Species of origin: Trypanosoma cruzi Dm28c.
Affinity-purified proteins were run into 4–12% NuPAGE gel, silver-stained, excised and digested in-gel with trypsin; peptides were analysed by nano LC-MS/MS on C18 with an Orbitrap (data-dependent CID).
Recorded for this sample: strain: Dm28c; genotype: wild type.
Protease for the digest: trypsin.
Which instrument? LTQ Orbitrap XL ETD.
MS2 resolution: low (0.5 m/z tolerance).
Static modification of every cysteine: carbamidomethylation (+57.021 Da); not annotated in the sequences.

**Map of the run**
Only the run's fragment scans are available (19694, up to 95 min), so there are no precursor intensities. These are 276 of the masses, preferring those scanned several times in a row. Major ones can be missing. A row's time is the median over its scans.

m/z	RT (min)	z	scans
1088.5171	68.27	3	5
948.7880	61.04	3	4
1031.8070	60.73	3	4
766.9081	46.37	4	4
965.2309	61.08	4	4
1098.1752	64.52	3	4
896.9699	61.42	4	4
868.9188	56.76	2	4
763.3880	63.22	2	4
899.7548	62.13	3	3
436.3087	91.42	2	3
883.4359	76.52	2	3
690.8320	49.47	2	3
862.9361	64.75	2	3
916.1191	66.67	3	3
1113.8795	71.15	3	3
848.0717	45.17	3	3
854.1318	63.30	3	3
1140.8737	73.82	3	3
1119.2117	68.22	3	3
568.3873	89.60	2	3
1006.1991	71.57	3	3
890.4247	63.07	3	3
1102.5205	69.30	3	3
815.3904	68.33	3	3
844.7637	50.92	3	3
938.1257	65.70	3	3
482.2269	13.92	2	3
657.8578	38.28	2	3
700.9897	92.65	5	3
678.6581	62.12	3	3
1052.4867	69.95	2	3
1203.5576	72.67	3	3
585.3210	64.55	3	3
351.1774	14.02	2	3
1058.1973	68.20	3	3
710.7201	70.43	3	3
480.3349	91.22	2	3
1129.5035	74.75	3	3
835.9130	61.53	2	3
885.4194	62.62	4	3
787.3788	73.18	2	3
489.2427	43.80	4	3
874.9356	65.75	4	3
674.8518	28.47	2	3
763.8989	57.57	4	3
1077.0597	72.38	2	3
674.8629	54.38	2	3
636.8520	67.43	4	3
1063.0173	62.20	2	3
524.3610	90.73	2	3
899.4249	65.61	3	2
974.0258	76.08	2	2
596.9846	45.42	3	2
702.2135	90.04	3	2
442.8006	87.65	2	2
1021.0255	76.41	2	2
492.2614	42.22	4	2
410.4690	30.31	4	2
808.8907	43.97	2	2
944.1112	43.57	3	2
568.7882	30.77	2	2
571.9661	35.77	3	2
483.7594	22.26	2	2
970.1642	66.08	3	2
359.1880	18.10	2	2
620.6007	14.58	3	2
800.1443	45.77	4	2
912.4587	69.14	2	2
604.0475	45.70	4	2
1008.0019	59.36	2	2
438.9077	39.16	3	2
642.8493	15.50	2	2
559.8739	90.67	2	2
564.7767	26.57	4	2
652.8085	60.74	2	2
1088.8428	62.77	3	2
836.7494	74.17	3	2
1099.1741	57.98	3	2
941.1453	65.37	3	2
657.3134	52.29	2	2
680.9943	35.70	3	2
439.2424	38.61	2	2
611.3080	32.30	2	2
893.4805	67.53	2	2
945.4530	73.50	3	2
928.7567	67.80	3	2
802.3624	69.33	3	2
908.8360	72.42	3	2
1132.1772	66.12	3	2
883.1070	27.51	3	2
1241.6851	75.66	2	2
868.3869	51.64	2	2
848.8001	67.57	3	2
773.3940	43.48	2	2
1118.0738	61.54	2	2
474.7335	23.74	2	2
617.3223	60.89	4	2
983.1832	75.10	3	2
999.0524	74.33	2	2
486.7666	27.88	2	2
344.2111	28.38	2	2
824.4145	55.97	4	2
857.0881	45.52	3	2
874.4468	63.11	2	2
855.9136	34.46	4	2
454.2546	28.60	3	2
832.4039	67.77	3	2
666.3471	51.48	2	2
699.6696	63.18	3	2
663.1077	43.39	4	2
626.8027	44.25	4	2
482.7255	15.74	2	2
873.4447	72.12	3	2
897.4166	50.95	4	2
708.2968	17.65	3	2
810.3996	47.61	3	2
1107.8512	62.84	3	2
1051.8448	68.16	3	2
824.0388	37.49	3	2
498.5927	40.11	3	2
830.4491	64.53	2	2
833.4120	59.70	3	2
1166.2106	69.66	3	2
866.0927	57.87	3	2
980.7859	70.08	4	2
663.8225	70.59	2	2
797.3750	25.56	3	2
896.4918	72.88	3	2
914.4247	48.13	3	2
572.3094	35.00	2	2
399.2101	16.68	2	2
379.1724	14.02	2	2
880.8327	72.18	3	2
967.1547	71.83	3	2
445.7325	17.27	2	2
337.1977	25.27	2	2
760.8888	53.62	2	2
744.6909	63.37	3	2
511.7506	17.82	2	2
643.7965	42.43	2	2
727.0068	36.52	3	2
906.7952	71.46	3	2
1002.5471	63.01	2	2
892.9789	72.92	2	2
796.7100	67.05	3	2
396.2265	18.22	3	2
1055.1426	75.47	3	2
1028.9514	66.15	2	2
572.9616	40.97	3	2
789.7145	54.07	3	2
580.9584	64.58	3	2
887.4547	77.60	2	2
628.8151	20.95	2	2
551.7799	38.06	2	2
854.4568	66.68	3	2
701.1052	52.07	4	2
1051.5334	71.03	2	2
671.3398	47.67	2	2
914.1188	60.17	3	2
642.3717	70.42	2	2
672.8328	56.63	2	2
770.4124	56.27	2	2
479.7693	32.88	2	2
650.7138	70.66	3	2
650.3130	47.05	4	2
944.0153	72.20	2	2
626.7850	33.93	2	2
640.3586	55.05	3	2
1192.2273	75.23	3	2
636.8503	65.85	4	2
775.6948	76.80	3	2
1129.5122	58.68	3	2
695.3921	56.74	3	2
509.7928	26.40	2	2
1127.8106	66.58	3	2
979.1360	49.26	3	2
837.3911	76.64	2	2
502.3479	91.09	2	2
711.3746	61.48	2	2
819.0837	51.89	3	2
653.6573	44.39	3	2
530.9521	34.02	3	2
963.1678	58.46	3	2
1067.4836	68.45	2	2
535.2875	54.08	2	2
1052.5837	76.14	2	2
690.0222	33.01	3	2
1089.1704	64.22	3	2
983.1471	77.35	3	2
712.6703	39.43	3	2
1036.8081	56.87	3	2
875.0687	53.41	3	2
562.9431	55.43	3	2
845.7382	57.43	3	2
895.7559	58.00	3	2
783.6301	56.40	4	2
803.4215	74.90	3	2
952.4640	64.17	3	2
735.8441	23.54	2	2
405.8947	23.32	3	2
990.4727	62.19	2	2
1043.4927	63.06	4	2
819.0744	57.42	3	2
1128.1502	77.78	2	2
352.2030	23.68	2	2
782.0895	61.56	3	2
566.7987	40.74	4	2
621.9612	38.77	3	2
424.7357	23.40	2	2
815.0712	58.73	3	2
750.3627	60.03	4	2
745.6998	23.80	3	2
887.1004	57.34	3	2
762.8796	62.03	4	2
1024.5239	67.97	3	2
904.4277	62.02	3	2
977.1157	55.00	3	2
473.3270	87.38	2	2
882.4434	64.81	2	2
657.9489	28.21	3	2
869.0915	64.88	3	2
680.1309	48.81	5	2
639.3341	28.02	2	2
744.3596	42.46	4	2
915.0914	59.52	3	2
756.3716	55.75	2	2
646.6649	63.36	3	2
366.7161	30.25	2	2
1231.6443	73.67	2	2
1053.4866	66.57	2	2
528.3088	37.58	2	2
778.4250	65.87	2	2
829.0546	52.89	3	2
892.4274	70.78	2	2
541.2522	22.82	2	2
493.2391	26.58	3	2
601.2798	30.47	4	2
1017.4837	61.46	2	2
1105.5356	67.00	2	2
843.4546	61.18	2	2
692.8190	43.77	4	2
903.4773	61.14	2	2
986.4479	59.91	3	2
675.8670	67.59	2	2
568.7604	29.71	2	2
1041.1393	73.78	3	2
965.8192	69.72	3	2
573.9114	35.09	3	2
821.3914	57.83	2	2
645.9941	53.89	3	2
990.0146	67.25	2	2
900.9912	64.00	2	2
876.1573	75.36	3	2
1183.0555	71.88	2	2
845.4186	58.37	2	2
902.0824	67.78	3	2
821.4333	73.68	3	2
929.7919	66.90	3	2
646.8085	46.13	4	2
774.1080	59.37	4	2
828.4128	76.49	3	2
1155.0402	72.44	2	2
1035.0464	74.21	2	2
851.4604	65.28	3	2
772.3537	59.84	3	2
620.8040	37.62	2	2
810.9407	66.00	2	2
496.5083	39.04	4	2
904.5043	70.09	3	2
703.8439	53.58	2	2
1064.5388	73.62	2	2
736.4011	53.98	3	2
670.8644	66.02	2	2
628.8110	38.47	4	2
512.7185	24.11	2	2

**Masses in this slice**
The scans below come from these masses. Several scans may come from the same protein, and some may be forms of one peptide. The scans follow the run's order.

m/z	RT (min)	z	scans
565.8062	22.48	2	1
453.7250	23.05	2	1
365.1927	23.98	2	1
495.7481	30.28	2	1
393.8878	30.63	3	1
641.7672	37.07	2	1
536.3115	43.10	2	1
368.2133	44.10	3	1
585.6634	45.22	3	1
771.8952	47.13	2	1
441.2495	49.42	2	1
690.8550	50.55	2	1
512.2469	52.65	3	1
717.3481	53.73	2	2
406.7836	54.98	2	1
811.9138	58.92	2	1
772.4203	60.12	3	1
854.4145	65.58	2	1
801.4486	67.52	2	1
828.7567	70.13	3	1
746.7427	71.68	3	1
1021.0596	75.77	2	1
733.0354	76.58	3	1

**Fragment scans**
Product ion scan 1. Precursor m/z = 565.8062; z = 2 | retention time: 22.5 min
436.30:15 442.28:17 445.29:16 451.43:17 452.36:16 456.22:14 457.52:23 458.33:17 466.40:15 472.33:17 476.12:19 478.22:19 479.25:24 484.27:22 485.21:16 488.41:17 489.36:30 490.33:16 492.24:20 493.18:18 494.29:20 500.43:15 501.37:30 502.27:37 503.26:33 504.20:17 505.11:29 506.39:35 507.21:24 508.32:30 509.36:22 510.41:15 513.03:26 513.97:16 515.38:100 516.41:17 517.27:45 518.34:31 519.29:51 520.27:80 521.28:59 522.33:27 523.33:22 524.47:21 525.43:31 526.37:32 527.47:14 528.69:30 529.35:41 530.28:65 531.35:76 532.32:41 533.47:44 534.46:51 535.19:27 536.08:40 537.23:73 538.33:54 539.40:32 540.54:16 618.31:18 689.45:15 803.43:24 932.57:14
Peak assignments: y4+ at 489.36; y5+ at 618.31; y6+ at 689.45; y7+ at 803.43; y8+ at 932.57; y9++ at 515.38; b4+ at 442.28; y4-NH3+ at 472.33
Shortlist:
  TPENAETLKK, 0.90

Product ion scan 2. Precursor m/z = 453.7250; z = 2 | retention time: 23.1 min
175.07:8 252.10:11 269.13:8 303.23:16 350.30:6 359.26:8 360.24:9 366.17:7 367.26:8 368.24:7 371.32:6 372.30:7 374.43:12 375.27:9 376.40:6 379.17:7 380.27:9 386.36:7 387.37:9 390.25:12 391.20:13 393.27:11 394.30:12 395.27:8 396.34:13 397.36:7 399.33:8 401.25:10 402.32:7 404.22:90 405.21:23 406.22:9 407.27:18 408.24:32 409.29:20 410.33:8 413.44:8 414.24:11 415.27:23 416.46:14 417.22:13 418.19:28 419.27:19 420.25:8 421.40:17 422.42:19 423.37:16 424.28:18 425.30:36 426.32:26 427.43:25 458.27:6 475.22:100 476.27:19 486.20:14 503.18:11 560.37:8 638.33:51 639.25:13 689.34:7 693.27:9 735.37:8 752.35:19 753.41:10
Peak assignments: y1+ at 175.07; y2+ at 303.23; y3+ at 404.22; y4+ at 475.22; y5+ at 638.33; y6+ at 752.35; y7++ at 425.30; b3+ at 269.13; b5+ at 503.18; y4-NH3+ at 458.27; y6-NH3+ at 735.37; b3-NH3+ at 252.10; b4-H2O+ at 414.24; b5-NH3+ at 486.20; y3+ isotope at 405.21; y4+ isotope at 476.27; y5+ isotope at 639.25; y6+ isotope at 753.41
Shortlist:
  GPNYATQR, 0.99

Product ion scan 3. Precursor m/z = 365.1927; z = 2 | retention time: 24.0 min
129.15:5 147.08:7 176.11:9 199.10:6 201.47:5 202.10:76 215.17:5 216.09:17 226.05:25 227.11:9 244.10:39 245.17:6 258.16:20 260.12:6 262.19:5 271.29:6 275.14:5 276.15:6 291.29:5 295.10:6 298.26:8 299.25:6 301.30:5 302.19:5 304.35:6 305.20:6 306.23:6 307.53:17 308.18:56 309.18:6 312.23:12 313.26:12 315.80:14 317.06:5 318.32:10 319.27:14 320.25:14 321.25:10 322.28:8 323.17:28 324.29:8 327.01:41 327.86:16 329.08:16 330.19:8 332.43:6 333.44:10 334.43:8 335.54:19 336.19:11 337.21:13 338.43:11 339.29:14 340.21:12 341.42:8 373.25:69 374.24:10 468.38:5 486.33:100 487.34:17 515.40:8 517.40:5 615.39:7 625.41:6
Peak assignments: y1+ at 147.08; y3+ at 373.25; y4+ at 486.33; y1-H2O+ at 129.15; b3-H2O+ at 226.05; b4-H2O+ at 339.29; a3+ at 216.09; b3+ or y2+ at 244.10; y3+ isotope at 374.24; y4+ isotope at 487.34
Shortlist:
  EGGLEPK, 0.60
  AEGVEPK, 0.30
Different peptides fit this precursor.

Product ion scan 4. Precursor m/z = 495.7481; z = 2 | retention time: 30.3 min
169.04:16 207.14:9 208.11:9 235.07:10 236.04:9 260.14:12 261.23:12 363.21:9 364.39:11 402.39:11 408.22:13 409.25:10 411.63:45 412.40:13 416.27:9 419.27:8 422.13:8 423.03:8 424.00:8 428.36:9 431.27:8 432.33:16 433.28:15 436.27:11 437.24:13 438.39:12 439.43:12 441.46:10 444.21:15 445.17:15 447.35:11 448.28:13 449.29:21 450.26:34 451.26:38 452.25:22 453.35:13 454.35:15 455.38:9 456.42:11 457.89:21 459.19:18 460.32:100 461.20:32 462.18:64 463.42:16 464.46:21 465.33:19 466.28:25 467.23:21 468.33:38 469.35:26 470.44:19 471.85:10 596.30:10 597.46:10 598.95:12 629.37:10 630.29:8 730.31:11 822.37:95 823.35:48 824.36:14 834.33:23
Peak assignments: y6+ at 596.30; y8+ at 822.37; y8++ at 411.63; y9++ at 460.32; b2+ at 169.04; b5+ at 466.28; b5-H2O+ at 448.28; y3-H2O+ or y7++ at 363.21; y8+ isotope at 823.35
Shortlist:
  APPEASGFSK, 0.99

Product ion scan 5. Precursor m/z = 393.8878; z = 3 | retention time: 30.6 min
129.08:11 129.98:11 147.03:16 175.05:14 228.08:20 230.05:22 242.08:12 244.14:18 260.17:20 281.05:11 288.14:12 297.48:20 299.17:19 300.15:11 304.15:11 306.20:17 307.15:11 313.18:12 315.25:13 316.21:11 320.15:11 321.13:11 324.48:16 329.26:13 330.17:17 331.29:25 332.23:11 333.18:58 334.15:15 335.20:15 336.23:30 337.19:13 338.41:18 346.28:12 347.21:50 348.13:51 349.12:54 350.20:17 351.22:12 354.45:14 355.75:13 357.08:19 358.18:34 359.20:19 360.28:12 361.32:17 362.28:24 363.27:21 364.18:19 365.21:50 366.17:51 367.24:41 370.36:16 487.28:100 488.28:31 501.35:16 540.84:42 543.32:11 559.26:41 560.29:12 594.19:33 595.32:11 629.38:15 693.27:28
Peak assignments: y1+ at 147.03; y2+ at 260.17; y3+ at 331.29; y5+ at 487.28; y5++ at 244.14; y10++ at 540.84; b5+ at 594.19; b6+ at 693.27; b6++ at 347.21; y1-H2O+ at 129.08; y3-H2O+ at 313.18; b3-H2O+ at 333.18; y5+ isotope at 488.28; b5+ isotope at 595.32
Shortlist:
  VNHQDVVGAIK, 0.99

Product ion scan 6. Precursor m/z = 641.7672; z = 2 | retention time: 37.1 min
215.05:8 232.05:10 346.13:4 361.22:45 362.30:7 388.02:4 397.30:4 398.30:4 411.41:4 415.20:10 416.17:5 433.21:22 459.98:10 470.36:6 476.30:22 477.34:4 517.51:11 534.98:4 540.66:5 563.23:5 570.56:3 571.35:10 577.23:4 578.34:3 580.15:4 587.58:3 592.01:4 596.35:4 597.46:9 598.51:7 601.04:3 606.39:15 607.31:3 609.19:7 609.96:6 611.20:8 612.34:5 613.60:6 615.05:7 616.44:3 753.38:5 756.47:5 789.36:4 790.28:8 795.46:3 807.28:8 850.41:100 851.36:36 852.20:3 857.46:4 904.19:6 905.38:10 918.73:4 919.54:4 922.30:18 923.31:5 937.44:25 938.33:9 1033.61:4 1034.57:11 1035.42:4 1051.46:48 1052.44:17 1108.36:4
Peak assignments: y2+ at 361.22; y3+ at 476.30; y5+ at 753.38; y6+ at 850.41; y7+ at 937.44; y8+ at 1051.46; y9++ at 606.39; b2+ at 232.05; b3+ at 346.13; b4+ at 433.21; b7+ at 807.28; b8+ at 922.30; b9+ at 1108.36; y9-H2O++ at 597.46; b4-H2O+ at 415.20; b7-H2O+ at 789.36; b7-NH3+ at 790.28; b8-NH3+ at 905.38; y2+ isotope at 362.30; y3+ isotope at 477.34; y6+ isotope at 851.36; b8+ isotope at 923.31; y7+ isotope at 938.33; y8+ isotope at 1052.44
Shortlist:
  ACNSPNYDWR, 0.99

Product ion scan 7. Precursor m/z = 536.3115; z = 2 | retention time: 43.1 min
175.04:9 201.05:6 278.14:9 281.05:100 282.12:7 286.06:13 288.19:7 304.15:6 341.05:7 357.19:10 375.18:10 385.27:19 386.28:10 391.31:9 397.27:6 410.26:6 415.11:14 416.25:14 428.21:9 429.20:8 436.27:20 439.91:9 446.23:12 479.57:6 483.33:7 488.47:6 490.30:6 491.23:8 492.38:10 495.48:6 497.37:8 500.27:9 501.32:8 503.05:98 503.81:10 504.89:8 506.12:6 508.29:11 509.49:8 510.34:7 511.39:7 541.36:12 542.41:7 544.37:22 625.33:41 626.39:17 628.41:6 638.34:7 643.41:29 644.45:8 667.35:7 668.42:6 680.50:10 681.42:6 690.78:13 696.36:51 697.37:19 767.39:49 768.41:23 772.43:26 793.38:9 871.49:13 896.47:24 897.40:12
Peak assignments: y1+ at 175.04; y2+ at 288.19; y3+ at 416.25; y4+ at 544.37; y5+ at 643.41; y6+ at 772.43; y7+ at 871.49; y7++ at 436.27; b2+ at 201.05; b4+ at 429.20; b6-H2O+ at 638.34; b7-NH3+ at 767.39; a5+ at 500.27; a6+ at 628.41; y5+ isotope at 644.45; b7-NH3+ isotope at 768.41
Shortlist:
  LSVEVQQLR, 0.99

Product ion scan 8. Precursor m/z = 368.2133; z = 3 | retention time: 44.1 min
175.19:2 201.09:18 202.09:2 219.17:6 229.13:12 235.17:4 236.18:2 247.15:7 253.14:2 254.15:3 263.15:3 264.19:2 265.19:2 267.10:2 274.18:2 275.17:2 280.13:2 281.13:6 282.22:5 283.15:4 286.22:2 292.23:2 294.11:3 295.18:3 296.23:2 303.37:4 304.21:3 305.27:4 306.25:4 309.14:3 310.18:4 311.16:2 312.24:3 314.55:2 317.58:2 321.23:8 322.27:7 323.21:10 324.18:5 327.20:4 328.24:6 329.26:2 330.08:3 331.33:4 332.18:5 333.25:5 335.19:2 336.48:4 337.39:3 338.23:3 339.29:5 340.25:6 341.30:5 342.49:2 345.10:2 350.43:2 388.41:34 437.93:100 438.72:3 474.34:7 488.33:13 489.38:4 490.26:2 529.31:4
Peak assignments: y4+ at 529.31; y6++ at 388.41; y7++ at 437.93; b2+ at 229.13; b3+ at 328.24; a2+ at 201.09
Shortlist:
  DLVFVPEKR, 0.80

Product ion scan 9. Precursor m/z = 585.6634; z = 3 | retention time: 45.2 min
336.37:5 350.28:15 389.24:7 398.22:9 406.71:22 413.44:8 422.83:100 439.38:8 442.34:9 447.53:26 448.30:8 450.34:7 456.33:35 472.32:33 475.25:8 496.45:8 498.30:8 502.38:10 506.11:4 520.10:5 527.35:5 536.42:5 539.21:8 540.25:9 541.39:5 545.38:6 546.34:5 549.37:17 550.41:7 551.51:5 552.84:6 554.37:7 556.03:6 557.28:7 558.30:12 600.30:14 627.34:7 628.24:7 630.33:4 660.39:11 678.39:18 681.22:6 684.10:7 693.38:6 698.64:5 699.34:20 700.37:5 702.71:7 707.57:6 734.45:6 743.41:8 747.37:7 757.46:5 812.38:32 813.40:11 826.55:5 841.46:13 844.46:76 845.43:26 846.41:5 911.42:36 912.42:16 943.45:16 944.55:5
Peak assignments: y3+ at 389.24; y4+ at 502.38; y6+ at 660.39; y7+ at 747.37; y8+ at 844.46; y8++ at 422.83; y9+ at 943.45; y9++ at 472.32; b5+ at 600.30; b6+ at 699.34; b6++ at 350.28; b7+ at 812.38; b7++ at 406.71; b8+ at 911.42; b8++ at 456.33; b14++ at 734.45; b6+ isotope at 700.37; b7+ isotope at 813.40; y8+ isotope at 845.43; b8+ isotope at 912.42; y9+ isotope at 944.55
Shortlist:
  NKENNVIVPSSALTIR, 0.99

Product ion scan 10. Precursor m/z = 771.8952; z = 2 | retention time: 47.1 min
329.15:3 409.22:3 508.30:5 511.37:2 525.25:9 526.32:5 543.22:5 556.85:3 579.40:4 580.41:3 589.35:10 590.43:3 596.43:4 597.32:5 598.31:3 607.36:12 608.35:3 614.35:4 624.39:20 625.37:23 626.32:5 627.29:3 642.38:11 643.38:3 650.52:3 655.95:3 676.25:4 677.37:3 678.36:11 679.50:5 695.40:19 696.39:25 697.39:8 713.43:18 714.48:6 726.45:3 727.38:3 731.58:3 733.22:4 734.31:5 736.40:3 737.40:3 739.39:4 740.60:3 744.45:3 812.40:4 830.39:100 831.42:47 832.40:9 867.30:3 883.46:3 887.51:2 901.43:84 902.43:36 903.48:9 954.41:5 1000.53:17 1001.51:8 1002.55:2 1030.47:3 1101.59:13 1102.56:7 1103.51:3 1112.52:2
Peak assignments: y5+ at 589.35; y8+ at 830.39; y9+ at 901.43; y10+ at 1000.53; y11+ at 1101.59; b3+ at 329.15; b5+ at 543.22; b6+ at 642.38; b7+ at 713.43; b10+ at 954.41; y8-H2O+ at 812.40; y9-H2O+ at 883.46; b5-H2O+ at 525.25; b6-H2O+ at 624.39; b6-NH3+ at 625.37; b7-H2O+ at 695.40; b7-NH3+ at 696.39; a6+ at 614.35; y5+ isotope at 590.43; b6-NH3+ isotope at 626.32; b6+ isotope at 643.38; b7-NH3+ isotope at 697.39; b7+ isotope at 714.48; y8+ isotope at 831.42; y9+ isotope at 902.43; y10+ isotope at 1001.51; y11+ isotope at 1102.56
Shortlist:
  VDNLTVAPGSPDVMK, 0.99

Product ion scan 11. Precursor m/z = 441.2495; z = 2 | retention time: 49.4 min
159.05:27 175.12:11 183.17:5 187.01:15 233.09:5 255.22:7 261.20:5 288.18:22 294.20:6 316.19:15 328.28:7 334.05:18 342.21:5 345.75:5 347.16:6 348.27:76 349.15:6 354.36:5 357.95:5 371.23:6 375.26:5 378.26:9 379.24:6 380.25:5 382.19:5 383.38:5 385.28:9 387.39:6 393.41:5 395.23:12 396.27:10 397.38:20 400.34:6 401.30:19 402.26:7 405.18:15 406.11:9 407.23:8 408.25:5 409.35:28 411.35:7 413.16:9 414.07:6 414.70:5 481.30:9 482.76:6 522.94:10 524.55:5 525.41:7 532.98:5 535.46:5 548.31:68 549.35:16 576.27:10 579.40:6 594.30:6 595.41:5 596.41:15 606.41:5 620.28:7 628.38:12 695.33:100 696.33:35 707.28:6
Peak assignments: y1+ at 175.12; y2+ at 288.18; y3+ at 401.30; y4+ at 548.31; y5+ at 695.33; y5++ at 348.27; b2+ at 187.01; b3+ at 334.05; b4+ at 481.30; b5+ at 594.30; b6+ at 707.28; b3-H2O+ at 316.19; b5-H2O+ at 576.27; a2+ at 159.05; y3+ isotope at 402.26; y4+ isotope at 549.35; y5+ isotope at 696.33
Shortlist:
  SVM[Oxidation]FLLR, 0.99

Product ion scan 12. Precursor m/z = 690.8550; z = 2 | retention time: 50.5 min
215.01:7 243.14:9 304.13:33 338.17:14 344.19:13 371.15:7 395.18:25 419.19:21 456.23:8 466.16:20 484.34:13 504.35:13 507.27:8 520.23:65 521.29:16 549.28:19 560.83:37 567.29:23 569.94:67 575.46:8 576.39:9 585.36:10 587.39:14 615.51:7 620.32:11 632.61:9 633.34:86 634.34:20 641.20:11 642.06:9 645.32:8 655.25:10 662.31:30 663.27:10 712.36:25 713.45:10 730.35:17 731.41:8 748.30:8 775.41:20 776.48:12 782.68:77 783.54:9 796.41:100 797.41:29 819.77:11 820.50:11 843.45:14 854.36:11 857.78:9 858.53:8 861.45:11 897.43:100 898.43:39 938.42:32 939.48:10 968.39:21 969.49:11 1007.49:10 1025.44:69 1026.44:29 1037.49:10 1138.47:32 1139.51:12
Peak assignments: y2+ at 304.13; y3+ at 419.19; y4+ at 520.23; y5+ at 633.34; y6+ at 796.41; y7+ at 897.43; y8+ at 968.39; y9+ at 1025.44; y10+ at 1138.47; y10++ at 569.94; b2+ at 243.14; b5+ at 484.34; b6+ at 585.36; b7+ at 748.30; b8+ at 861.45; y9-H2O+ at 1007.49; b3-H2O+ at 338.17; b4-H2O+ at 395.18; b6-H2O+ at 567.29; b7-H2O+ at 730.35; b8-H2O+ at 843.45; a2+ at 215.01; a5+ at 456.23; y4+ isotope at 521.29; y5+ isotope at 634.34; b7-H2O+ isotope at 731.41; y6+ isotope at 797.41; y7+ isotope at 898.43; y8+ isotope at 969.49; y9+ isotope at 1026.44; y10+ isotope at 1139.51
Shortlist:
  EILGATYITDER, 0.99

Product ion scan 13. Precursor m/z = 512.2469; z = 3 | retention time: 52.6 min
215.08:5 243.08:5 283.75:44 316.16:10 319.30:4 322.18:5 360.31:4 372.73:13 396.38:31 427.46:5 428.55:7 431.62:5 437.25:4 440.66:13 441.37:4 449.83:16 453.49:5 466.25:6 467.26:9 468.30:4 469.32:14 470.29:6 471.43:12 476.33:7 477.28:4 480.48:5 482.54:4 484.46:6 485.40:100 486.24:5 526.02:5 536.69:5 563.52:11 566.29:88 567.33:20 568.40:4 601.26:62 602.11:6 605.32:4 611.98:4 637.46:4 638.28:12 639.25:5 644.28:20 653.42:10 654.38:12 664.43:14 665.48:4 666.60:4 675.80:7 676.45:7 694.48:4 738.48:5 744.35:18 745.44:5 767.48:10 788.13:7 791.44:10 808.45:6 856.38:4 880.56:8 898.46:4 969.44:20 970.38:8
Peak assignments: y2+ at 322.18; y3+ at 469.32; y4+ at 566.29; y4++ at 283.75; y5+ at 637.46; y6+ at 694.48; y7+ at 791.44; y7++ at 396.38; y11++ at 675.80; b6+ at 744.35; b6++ at 372.73; b8+ at 898.46; b8++ at 449.83; b9+ at 969.44; b9++ at 485.40; b8-H2O++ at 440.66; y4+ isotope at 567.33; b6+ isotope at 745.44; b9+ isotope at 970.38
Shortlist:
  LACHFDPGAPFFR, 0.99

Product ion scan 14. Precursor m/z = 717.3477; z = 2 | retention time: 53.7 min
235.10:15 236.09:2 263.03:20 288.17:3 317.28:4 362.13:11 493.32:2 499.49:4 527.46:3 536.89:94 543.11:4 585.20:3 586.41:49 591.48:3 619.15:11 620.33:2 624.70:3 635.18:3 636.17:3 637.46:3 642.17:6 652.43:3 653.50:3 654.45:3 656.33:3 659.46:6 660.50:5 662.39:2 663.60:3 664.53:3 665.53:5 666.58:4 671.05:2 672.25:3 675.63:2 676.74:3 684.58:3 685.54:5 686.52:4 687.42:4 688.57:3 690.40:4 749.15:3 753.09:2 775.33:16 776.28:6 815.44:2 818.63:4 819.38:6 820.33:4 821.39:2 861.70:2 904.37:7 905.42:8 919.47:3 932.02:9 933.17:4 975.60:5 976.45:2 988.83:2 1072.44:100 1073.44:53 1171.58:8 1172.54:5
Peak assignments: y5+ at 619.15; y7+ at 775.33; y8+ at 904.37; y10+ at 1072.44; y10++ at 536.89; y11+ at 1171.58; y11++ at 586.41; b2+ at 263.03; b3+ at 362.13; b6+ at 659.46; b8+ at 815.44; a2+ at 235.10; y5+ isotope at 620.33; y7+ isotope at 776.28; y10+ isotope at 1073.44; y11+ isotope at 1172.54
Shortlist:
  YVVPAEGVCVFHG, 0.99

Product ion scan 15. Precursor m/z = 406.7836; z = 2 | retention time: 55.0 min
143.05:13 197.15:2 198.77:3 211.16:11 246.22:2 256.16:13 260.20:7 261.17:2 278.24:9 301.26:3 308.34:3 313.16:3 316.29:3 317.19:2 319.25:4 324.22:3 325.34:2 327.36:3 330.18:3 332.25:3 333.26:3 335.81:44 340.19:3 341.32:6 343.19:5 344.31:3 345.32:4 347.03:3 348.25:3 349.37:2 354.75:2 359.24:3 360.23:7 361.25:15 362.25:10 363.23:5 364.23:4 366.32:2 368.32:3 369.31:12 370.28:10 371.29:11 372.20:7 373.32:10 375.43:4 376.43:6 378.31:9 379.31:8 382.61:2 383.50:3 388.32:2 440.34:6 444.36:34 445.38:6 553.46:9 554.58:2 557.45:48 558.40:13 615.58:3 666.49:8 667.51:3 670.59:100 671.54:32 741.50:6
Peak assignments: y2+ at 260.20; y3+ at 373.32; y4+ at 444.36; y5+ at 557.45; y6+ at 670.59; y6++ at 335.81; y7+ at 741.50; y7++ at 371.29; b2+ at 143.05; b3+ at 256.16; b4+ at 369.31; b5+ at 440.34; b6+ at 553.46; b7+ at 666.49; a4+ at 341.32; y4+ isotope at 445.38; b6+ isotope at 554.58; y5+ isotope at 558.40; b7+ isotope at 667.51; y6+ isotope at 671.54
Shortlist:
  AALLALIK, 0.99

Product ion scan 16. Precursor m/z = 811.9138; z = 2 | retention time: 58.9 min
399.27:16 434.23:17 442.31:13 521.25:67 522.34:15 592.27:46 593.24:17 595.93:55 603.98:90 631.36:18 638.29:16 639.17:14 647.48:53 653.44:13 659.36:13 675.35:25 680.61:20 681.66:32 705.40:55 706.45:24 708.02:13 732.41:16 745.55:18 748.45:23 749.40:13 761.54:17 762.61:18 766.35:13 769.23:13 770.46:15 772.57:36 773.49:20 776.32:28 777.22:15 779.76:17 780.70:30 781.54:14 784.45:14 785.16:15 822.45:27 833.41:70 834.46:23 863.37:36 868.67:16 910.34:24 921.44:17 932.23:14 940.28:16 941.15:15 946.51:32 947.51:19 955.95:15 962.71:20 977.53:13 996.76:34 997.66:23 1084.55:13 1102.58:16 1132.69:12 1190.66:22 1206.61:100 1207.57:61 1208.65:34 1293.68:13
Peak assignments: y3+ at 434.23; y4+ at 521.25; y5+ at 592.27; y6+ at 705.40; y7+ at 833.41; y8+ at 946.51; y10+ at 1206.61; y10++ at 603.98; y11+ at 1293.68; y11++ at 647.48; b10+ at 1102.58; b4-H2O+ at 399.27; b6-H2O+ at 659.36; b10-H2O+ at 1084.55; y4+ isotope at 522.34; y5+ isotope at 593.24; y6+ isotope at 706.45; y7+ isotope at 834.46; y8+ isotope at 947.51; y10+ isotope at 1207.57
Shortlist:
  ESLSPYLQLASCVR, 0.99

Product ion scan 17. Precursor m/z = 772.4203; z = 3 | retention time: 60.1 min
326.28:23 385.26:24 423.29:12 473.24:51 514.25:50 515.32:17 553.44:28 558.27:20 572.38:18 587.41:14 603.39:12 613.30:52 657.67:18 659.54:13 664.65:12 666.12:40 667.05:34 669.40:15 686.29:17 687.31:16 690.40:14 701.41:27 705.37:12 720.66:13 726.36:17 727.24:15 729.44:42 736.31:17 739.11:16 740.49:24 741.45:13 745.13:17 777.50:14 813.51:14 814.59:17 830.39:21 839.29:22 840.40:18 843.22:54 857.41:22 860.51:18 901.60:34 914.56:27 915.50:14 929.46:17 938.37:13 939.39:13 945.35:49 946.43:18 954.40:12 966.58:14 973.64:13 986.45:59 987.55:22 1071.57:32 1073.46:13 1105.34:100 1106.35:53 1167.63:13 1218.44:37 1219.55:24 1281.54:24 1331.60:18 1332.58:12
Peak assignments: y3+ at 385.26; y4+ at 514.25; y5+ at 613.30; y6+ at 726.36; y7+ at 813.51; y8+ at 914.56; b10+ at 857.41; b15++ at 701.41; b19++ at 901.60; b8-H2O+ at 669.40; b12+ or y21++ at 1073.46; y4+ isotope at 515.32; y8+ isotope at 915.50
Shortlist:
  AVATTTAAAVDTTQVTSLVEPLR, 0.90

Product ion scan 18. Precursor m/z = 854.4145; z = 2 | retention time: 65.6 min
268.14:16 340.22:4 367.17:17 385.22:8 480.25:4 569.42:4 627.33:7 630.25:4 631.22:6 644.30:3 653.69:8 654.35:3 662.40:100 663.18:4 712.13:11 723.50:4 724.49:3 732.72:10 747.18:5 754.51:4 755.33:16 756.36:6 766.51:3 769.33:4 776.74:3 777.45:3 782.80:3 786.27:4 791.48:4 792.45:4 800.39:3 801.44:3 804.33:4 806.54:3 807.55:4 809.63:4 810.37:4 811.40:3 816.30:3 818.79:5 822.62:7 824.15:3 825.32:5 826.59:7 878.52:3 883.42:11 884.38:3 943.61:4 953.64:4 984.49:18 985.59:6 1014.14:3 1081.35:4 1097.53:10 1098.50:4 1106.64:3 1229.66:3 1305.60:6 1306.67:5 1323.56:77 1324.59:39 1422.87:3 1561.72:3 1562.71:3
Peak assignments: no assignments
Shortlist: unassigned

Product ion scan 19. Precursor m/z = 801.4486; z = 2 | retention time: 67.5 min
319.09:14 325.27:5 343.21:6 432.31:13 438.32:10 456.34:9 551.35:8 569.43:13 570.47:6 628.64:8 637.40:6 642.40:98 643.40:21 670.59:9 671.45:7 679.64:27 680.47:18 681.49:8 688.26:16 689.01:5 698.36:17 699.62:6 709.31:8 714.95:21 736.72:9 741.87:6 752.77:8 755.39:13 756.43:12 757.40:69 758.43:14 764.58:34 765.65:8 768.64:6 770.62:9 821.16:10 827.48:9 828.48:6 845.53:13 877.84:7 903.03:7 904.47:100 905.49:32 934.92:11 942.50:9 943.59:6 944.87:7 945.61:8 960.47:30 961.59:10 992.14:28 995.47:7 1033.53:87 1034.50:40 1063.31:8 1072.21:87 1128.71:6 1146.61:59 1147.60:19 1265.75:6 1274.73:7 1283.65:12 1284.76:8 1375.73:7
Peak assignments: y3+ at 319.09; y4+ at 432.31; y6+ at 642.40; y7+ at 757.40; y8+ at 904.47; y9+ at 1033.53; y10+ at 1146.61; y11+ at 1274.73; y12+ at 1375.73; y12++ at 688.26; b4+ at 456.34; b5+ at 569.43; b6+ at 698.36; b7+ at 845.53; b8+ at 960.47; b11+ at 1283.65; y10-H2O+ at 1128.71; b4-H2O+ at 438.32; b5-H2O+ at 551.35; b7-H2O+ at 827.48; b8-H2O+ at 942.50; b11-H2O+ at 1265.75; b5+ isotope at 570.47; y6+ isotope at 643.40; y7+ isotope at 758.43; y8+ isotope at 905.49; b8+ isotope at 961.59; y9+ isotope at 1034.50; y10+ isotope at 1147.60; b11+ isotope at 1284.76
Shortlist:
  LLTQLEFDPLLGSR, 0.50
  LITQLEFDPLLGSR, 0.50
Mass alone cannot separate the I and L versions.

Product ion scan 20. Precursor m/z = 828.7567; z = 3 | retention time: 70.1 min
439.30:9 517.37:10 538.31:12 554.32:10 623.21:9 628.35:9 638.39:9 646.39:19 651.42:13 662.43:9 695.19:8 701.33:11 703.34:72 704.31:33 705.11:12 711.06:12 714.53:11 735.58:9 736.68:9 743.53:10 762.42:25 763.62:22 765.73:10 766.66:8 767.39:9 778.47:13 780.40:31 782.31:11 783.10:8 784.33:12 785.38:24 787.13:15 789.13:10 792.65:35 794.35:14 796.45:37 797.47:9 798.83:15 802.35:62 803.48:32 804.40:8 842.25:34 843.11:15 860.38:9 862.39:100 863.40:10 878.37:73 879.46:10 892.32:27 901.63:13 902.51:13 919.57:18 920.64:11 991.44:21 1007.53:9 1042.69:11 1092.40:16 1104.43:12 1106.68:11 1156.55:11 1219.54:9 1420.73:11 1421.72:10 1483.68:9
Peak assignments: y4+ at 517.37; y6+ at 703.34; y7+ at 802.35; y8+ at 901.63; y16++ at 862.39; b7+ at 762.42; b14+ at 1420.73; b14++ at 711.06; b15++ at 792.65; b16++ at 842.25; y5-H2O+ at 628.35; y7-NH3+ at 785.38; y5+ or y12++ at 646.39; y6+ isotope at 704.31; y7+ isotope at 803.48; b14+ isotope at 1421.72
Shortlist:
  FIFGPVTPNGYGLGYVVGENEVR, 0.90

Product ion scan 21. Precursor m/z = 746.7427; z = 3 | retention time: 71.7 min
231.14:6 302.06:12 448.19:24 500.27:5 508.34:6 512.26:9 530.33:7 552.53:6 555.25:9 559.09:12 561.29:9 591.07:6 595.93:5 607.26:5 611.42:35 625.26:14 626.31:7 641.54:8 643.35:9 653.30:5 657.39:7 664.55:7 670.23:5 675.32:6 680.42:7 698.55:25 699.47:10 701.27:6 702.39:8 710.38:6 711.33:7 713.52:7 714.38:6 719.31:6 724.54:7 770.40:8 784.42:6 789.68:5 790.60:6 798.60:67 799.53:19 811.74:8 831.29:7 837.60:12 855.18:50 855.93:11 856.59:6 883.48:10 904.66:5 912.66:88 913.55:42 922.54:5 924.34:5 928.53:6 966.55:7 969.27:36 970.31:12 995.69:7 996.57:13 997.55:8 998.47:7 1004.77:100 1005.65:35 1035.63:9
Peak assignments: y4+ at 448.19; y5+ at 561.29; y9+ at 996.57; y10++ at 555.25; y11++ at 591.07; y13++ at 698.55; y15++ at 798.60; y16++ at 855.18; y17++ at 912.66; y18++ at 969.27; y19++ at 1004.77; b2+ at 231.14; b3+ at 302.06; b6+ at 643.35; y6-H2O+ at 680.42; y8-NH3+ at 922.54; b5-H2O+ at 512.26; b6-H2O+ at 625.26; b6-H2O+ isotope at 626.31; y9+ isotope at 997.55
Shortlist:
  TEALDLISNTALGQLHLPFGK, 0.99

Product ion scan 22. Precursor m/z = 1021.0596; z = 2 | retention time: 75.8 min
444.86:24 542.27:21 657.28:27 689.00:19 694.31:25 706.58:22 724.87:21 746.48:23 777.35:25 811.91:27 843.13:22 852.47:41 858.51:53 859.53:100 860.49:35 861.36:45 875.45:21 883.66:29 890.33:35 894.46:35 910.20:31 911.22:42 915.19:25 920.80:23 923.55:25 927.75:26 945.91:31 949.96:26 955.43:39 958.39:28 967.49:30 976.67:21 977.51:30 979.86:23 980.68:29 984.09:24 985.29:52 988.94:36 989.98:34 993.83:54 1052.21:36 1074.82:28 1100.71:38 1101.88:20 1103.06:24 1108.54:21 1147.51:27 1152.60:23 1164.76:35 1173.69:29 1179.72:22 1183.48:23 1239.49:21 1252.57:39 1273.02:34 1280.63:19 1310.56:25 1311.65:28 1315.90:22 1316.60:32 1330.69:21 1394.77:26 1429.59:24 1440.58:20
Peak assignments: no assignments
Shortlist: none found

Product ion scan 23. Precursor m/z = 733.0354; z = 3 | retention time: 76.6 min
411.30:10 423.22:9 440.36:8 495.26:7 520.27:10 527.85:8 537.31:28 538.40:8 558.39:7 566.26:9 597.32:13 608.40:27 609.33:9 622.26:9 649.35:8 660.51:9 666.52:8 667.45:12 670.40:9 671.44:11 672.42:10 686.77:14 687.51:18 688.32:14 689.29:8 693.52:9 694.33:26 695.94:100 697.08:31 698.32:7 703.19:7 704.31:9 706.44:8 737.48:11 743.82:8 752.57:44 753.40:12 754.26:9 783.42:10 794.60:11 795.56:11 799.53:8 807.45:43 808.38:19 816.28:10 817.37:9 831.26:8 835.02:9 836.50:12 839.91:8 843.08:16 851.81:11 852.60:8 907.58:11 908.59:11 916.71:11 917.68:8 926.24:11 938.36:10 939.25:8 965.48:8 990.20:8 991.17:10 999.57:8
Peak assignments: y3+ at 423.22; y4+ at 537.31; y5+ at 608.40; y7+ at 836.50; y8+ at 965.48; y12++ at 695.94; y13++ at 752.57; b4+ at 495.26; b5+ at 566.26; b6+ at 694.33; b7+ at 807.45; y4-NH3+ at 520.27; y4+ isotope at 538.40; y5+ isotope at 609.33; b7+ isotope at 808.38
Shortlist:
  AEFFAQLPQISEDLANTFR, 0.99

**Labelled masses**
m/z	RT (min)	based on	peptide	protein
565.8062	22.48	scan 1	TPENAETLKK	Carnitine/choline acetyltransferase (V5BH74)
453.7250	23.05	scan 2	GPNYATQR	phenylalanine--tRNA ligase (V5B123)
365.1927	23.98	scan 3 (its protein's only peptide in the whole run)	EGGLEPK (uncertain)	Sialidase domain-containing protein (V5B3A0), if the peptide is right (rests on one peptide)
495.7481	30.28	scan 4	APPEASGFSK	Uncharacterized protein (Q4DKG7)
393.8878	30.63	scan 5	VNHQDVVGAIK	phenylalanine--tRNA ligase (V5B123)
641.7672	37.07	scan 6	ACNSPNYDWR	Putative amastin (A0A2V2WK08)
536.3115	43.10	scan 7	LSVEVQQLR	Uncharacterized protein (Q4DKG7)
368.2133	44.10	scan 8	DLVFVPEKR (uncertain)	Fatty acid desaturase (V5BA48), if the peptide is right
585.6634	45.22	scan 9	NKENNVIVPSSALTIR	Fatty acid desaturase (V5BA48)
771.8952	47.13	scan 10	VDNLTVAPGSPDVMK	Fatty acid desaturase (V5BA48)
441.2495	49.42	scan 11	SVM[Oxidation]FLLR	Fatty acid desaturase (V5BA48)
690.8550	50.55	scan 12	EILGATYITDER	Fatty acid desaturase (V5BA48)
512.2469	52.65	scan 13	LACHFDPGAPFFR	Fatty acid desaturase (V5BA48)
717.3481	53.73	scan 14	YVVPAEGVCVFHG	Fatty acid desaturase (V5BA48)
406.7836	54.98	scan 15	AALLALIK	Carnitine/choline acetyltransferase (V5BH74)
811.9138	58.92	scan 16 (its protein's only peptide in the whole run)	ESLSPYLQLASCVR	26S proteasome regulatory subunit RPN3 (V5B0Y8) (rests on one peptide)
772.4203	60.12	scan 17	AVATTTAAAVDTTQVTSLVEPLR	Carnitine/choline acetyltransferase (V5BH74)
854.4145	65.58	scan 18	unknown	-
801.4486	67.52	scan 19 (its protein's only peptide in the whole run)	LLTQLEFDPLLGSR (I or L uncertain)	Fungal lipase-like domain-containing protein (V5AWH0) (rests on one peptide)
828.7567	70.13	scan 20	FIFGPVTPNGYGLGYVVGENEVR	Carnitine/choline acetyltransferase (V5BH74)
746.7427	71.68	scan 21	TEALDLISNTALGQLHLPFGK	Carnitine/choline acetyltransferase (V5BH74)
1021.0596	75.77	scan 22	unknown	-
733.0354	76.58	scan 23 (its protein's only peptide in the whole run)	AEFFAQLPQISEDLANTFR	Sarcalumenin (V5DGT0) (rests on one peptide)

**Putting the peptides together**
- Scans 1, 15, 17, 20 and 21: 5 peptides of Carnitine/choline acetyltransferase (TCDM_04302, V5BH74). These scans cover residues 249-258, 339-361, 377-397, 476-483 and 551-573 of its 610 residues.
- Scans 2 and 5: 2 peptides of phenylalanine--tRNA ligase (TCDM_04396, V5B123). These scans cover residues 29-39 and 176-183 of its 496 residues.
- Scans 4 and 7: 2 peptides of Uncharacterized protein (Tc00.1047053511385.100, Q4DKG7). These scans cover residues 146-154 and 228-237 of its 291 residues.
- Scans 9, 10, 11, 12, 13 and 14: 6 peptides of Fatty acid desaturase (TCDM_09345, V5BA48). These scans cover residues 4-18, 26-41, 59-65, 240-252, 374-385 and 400-412 of its 412 residues. Scan 8 may belong here too.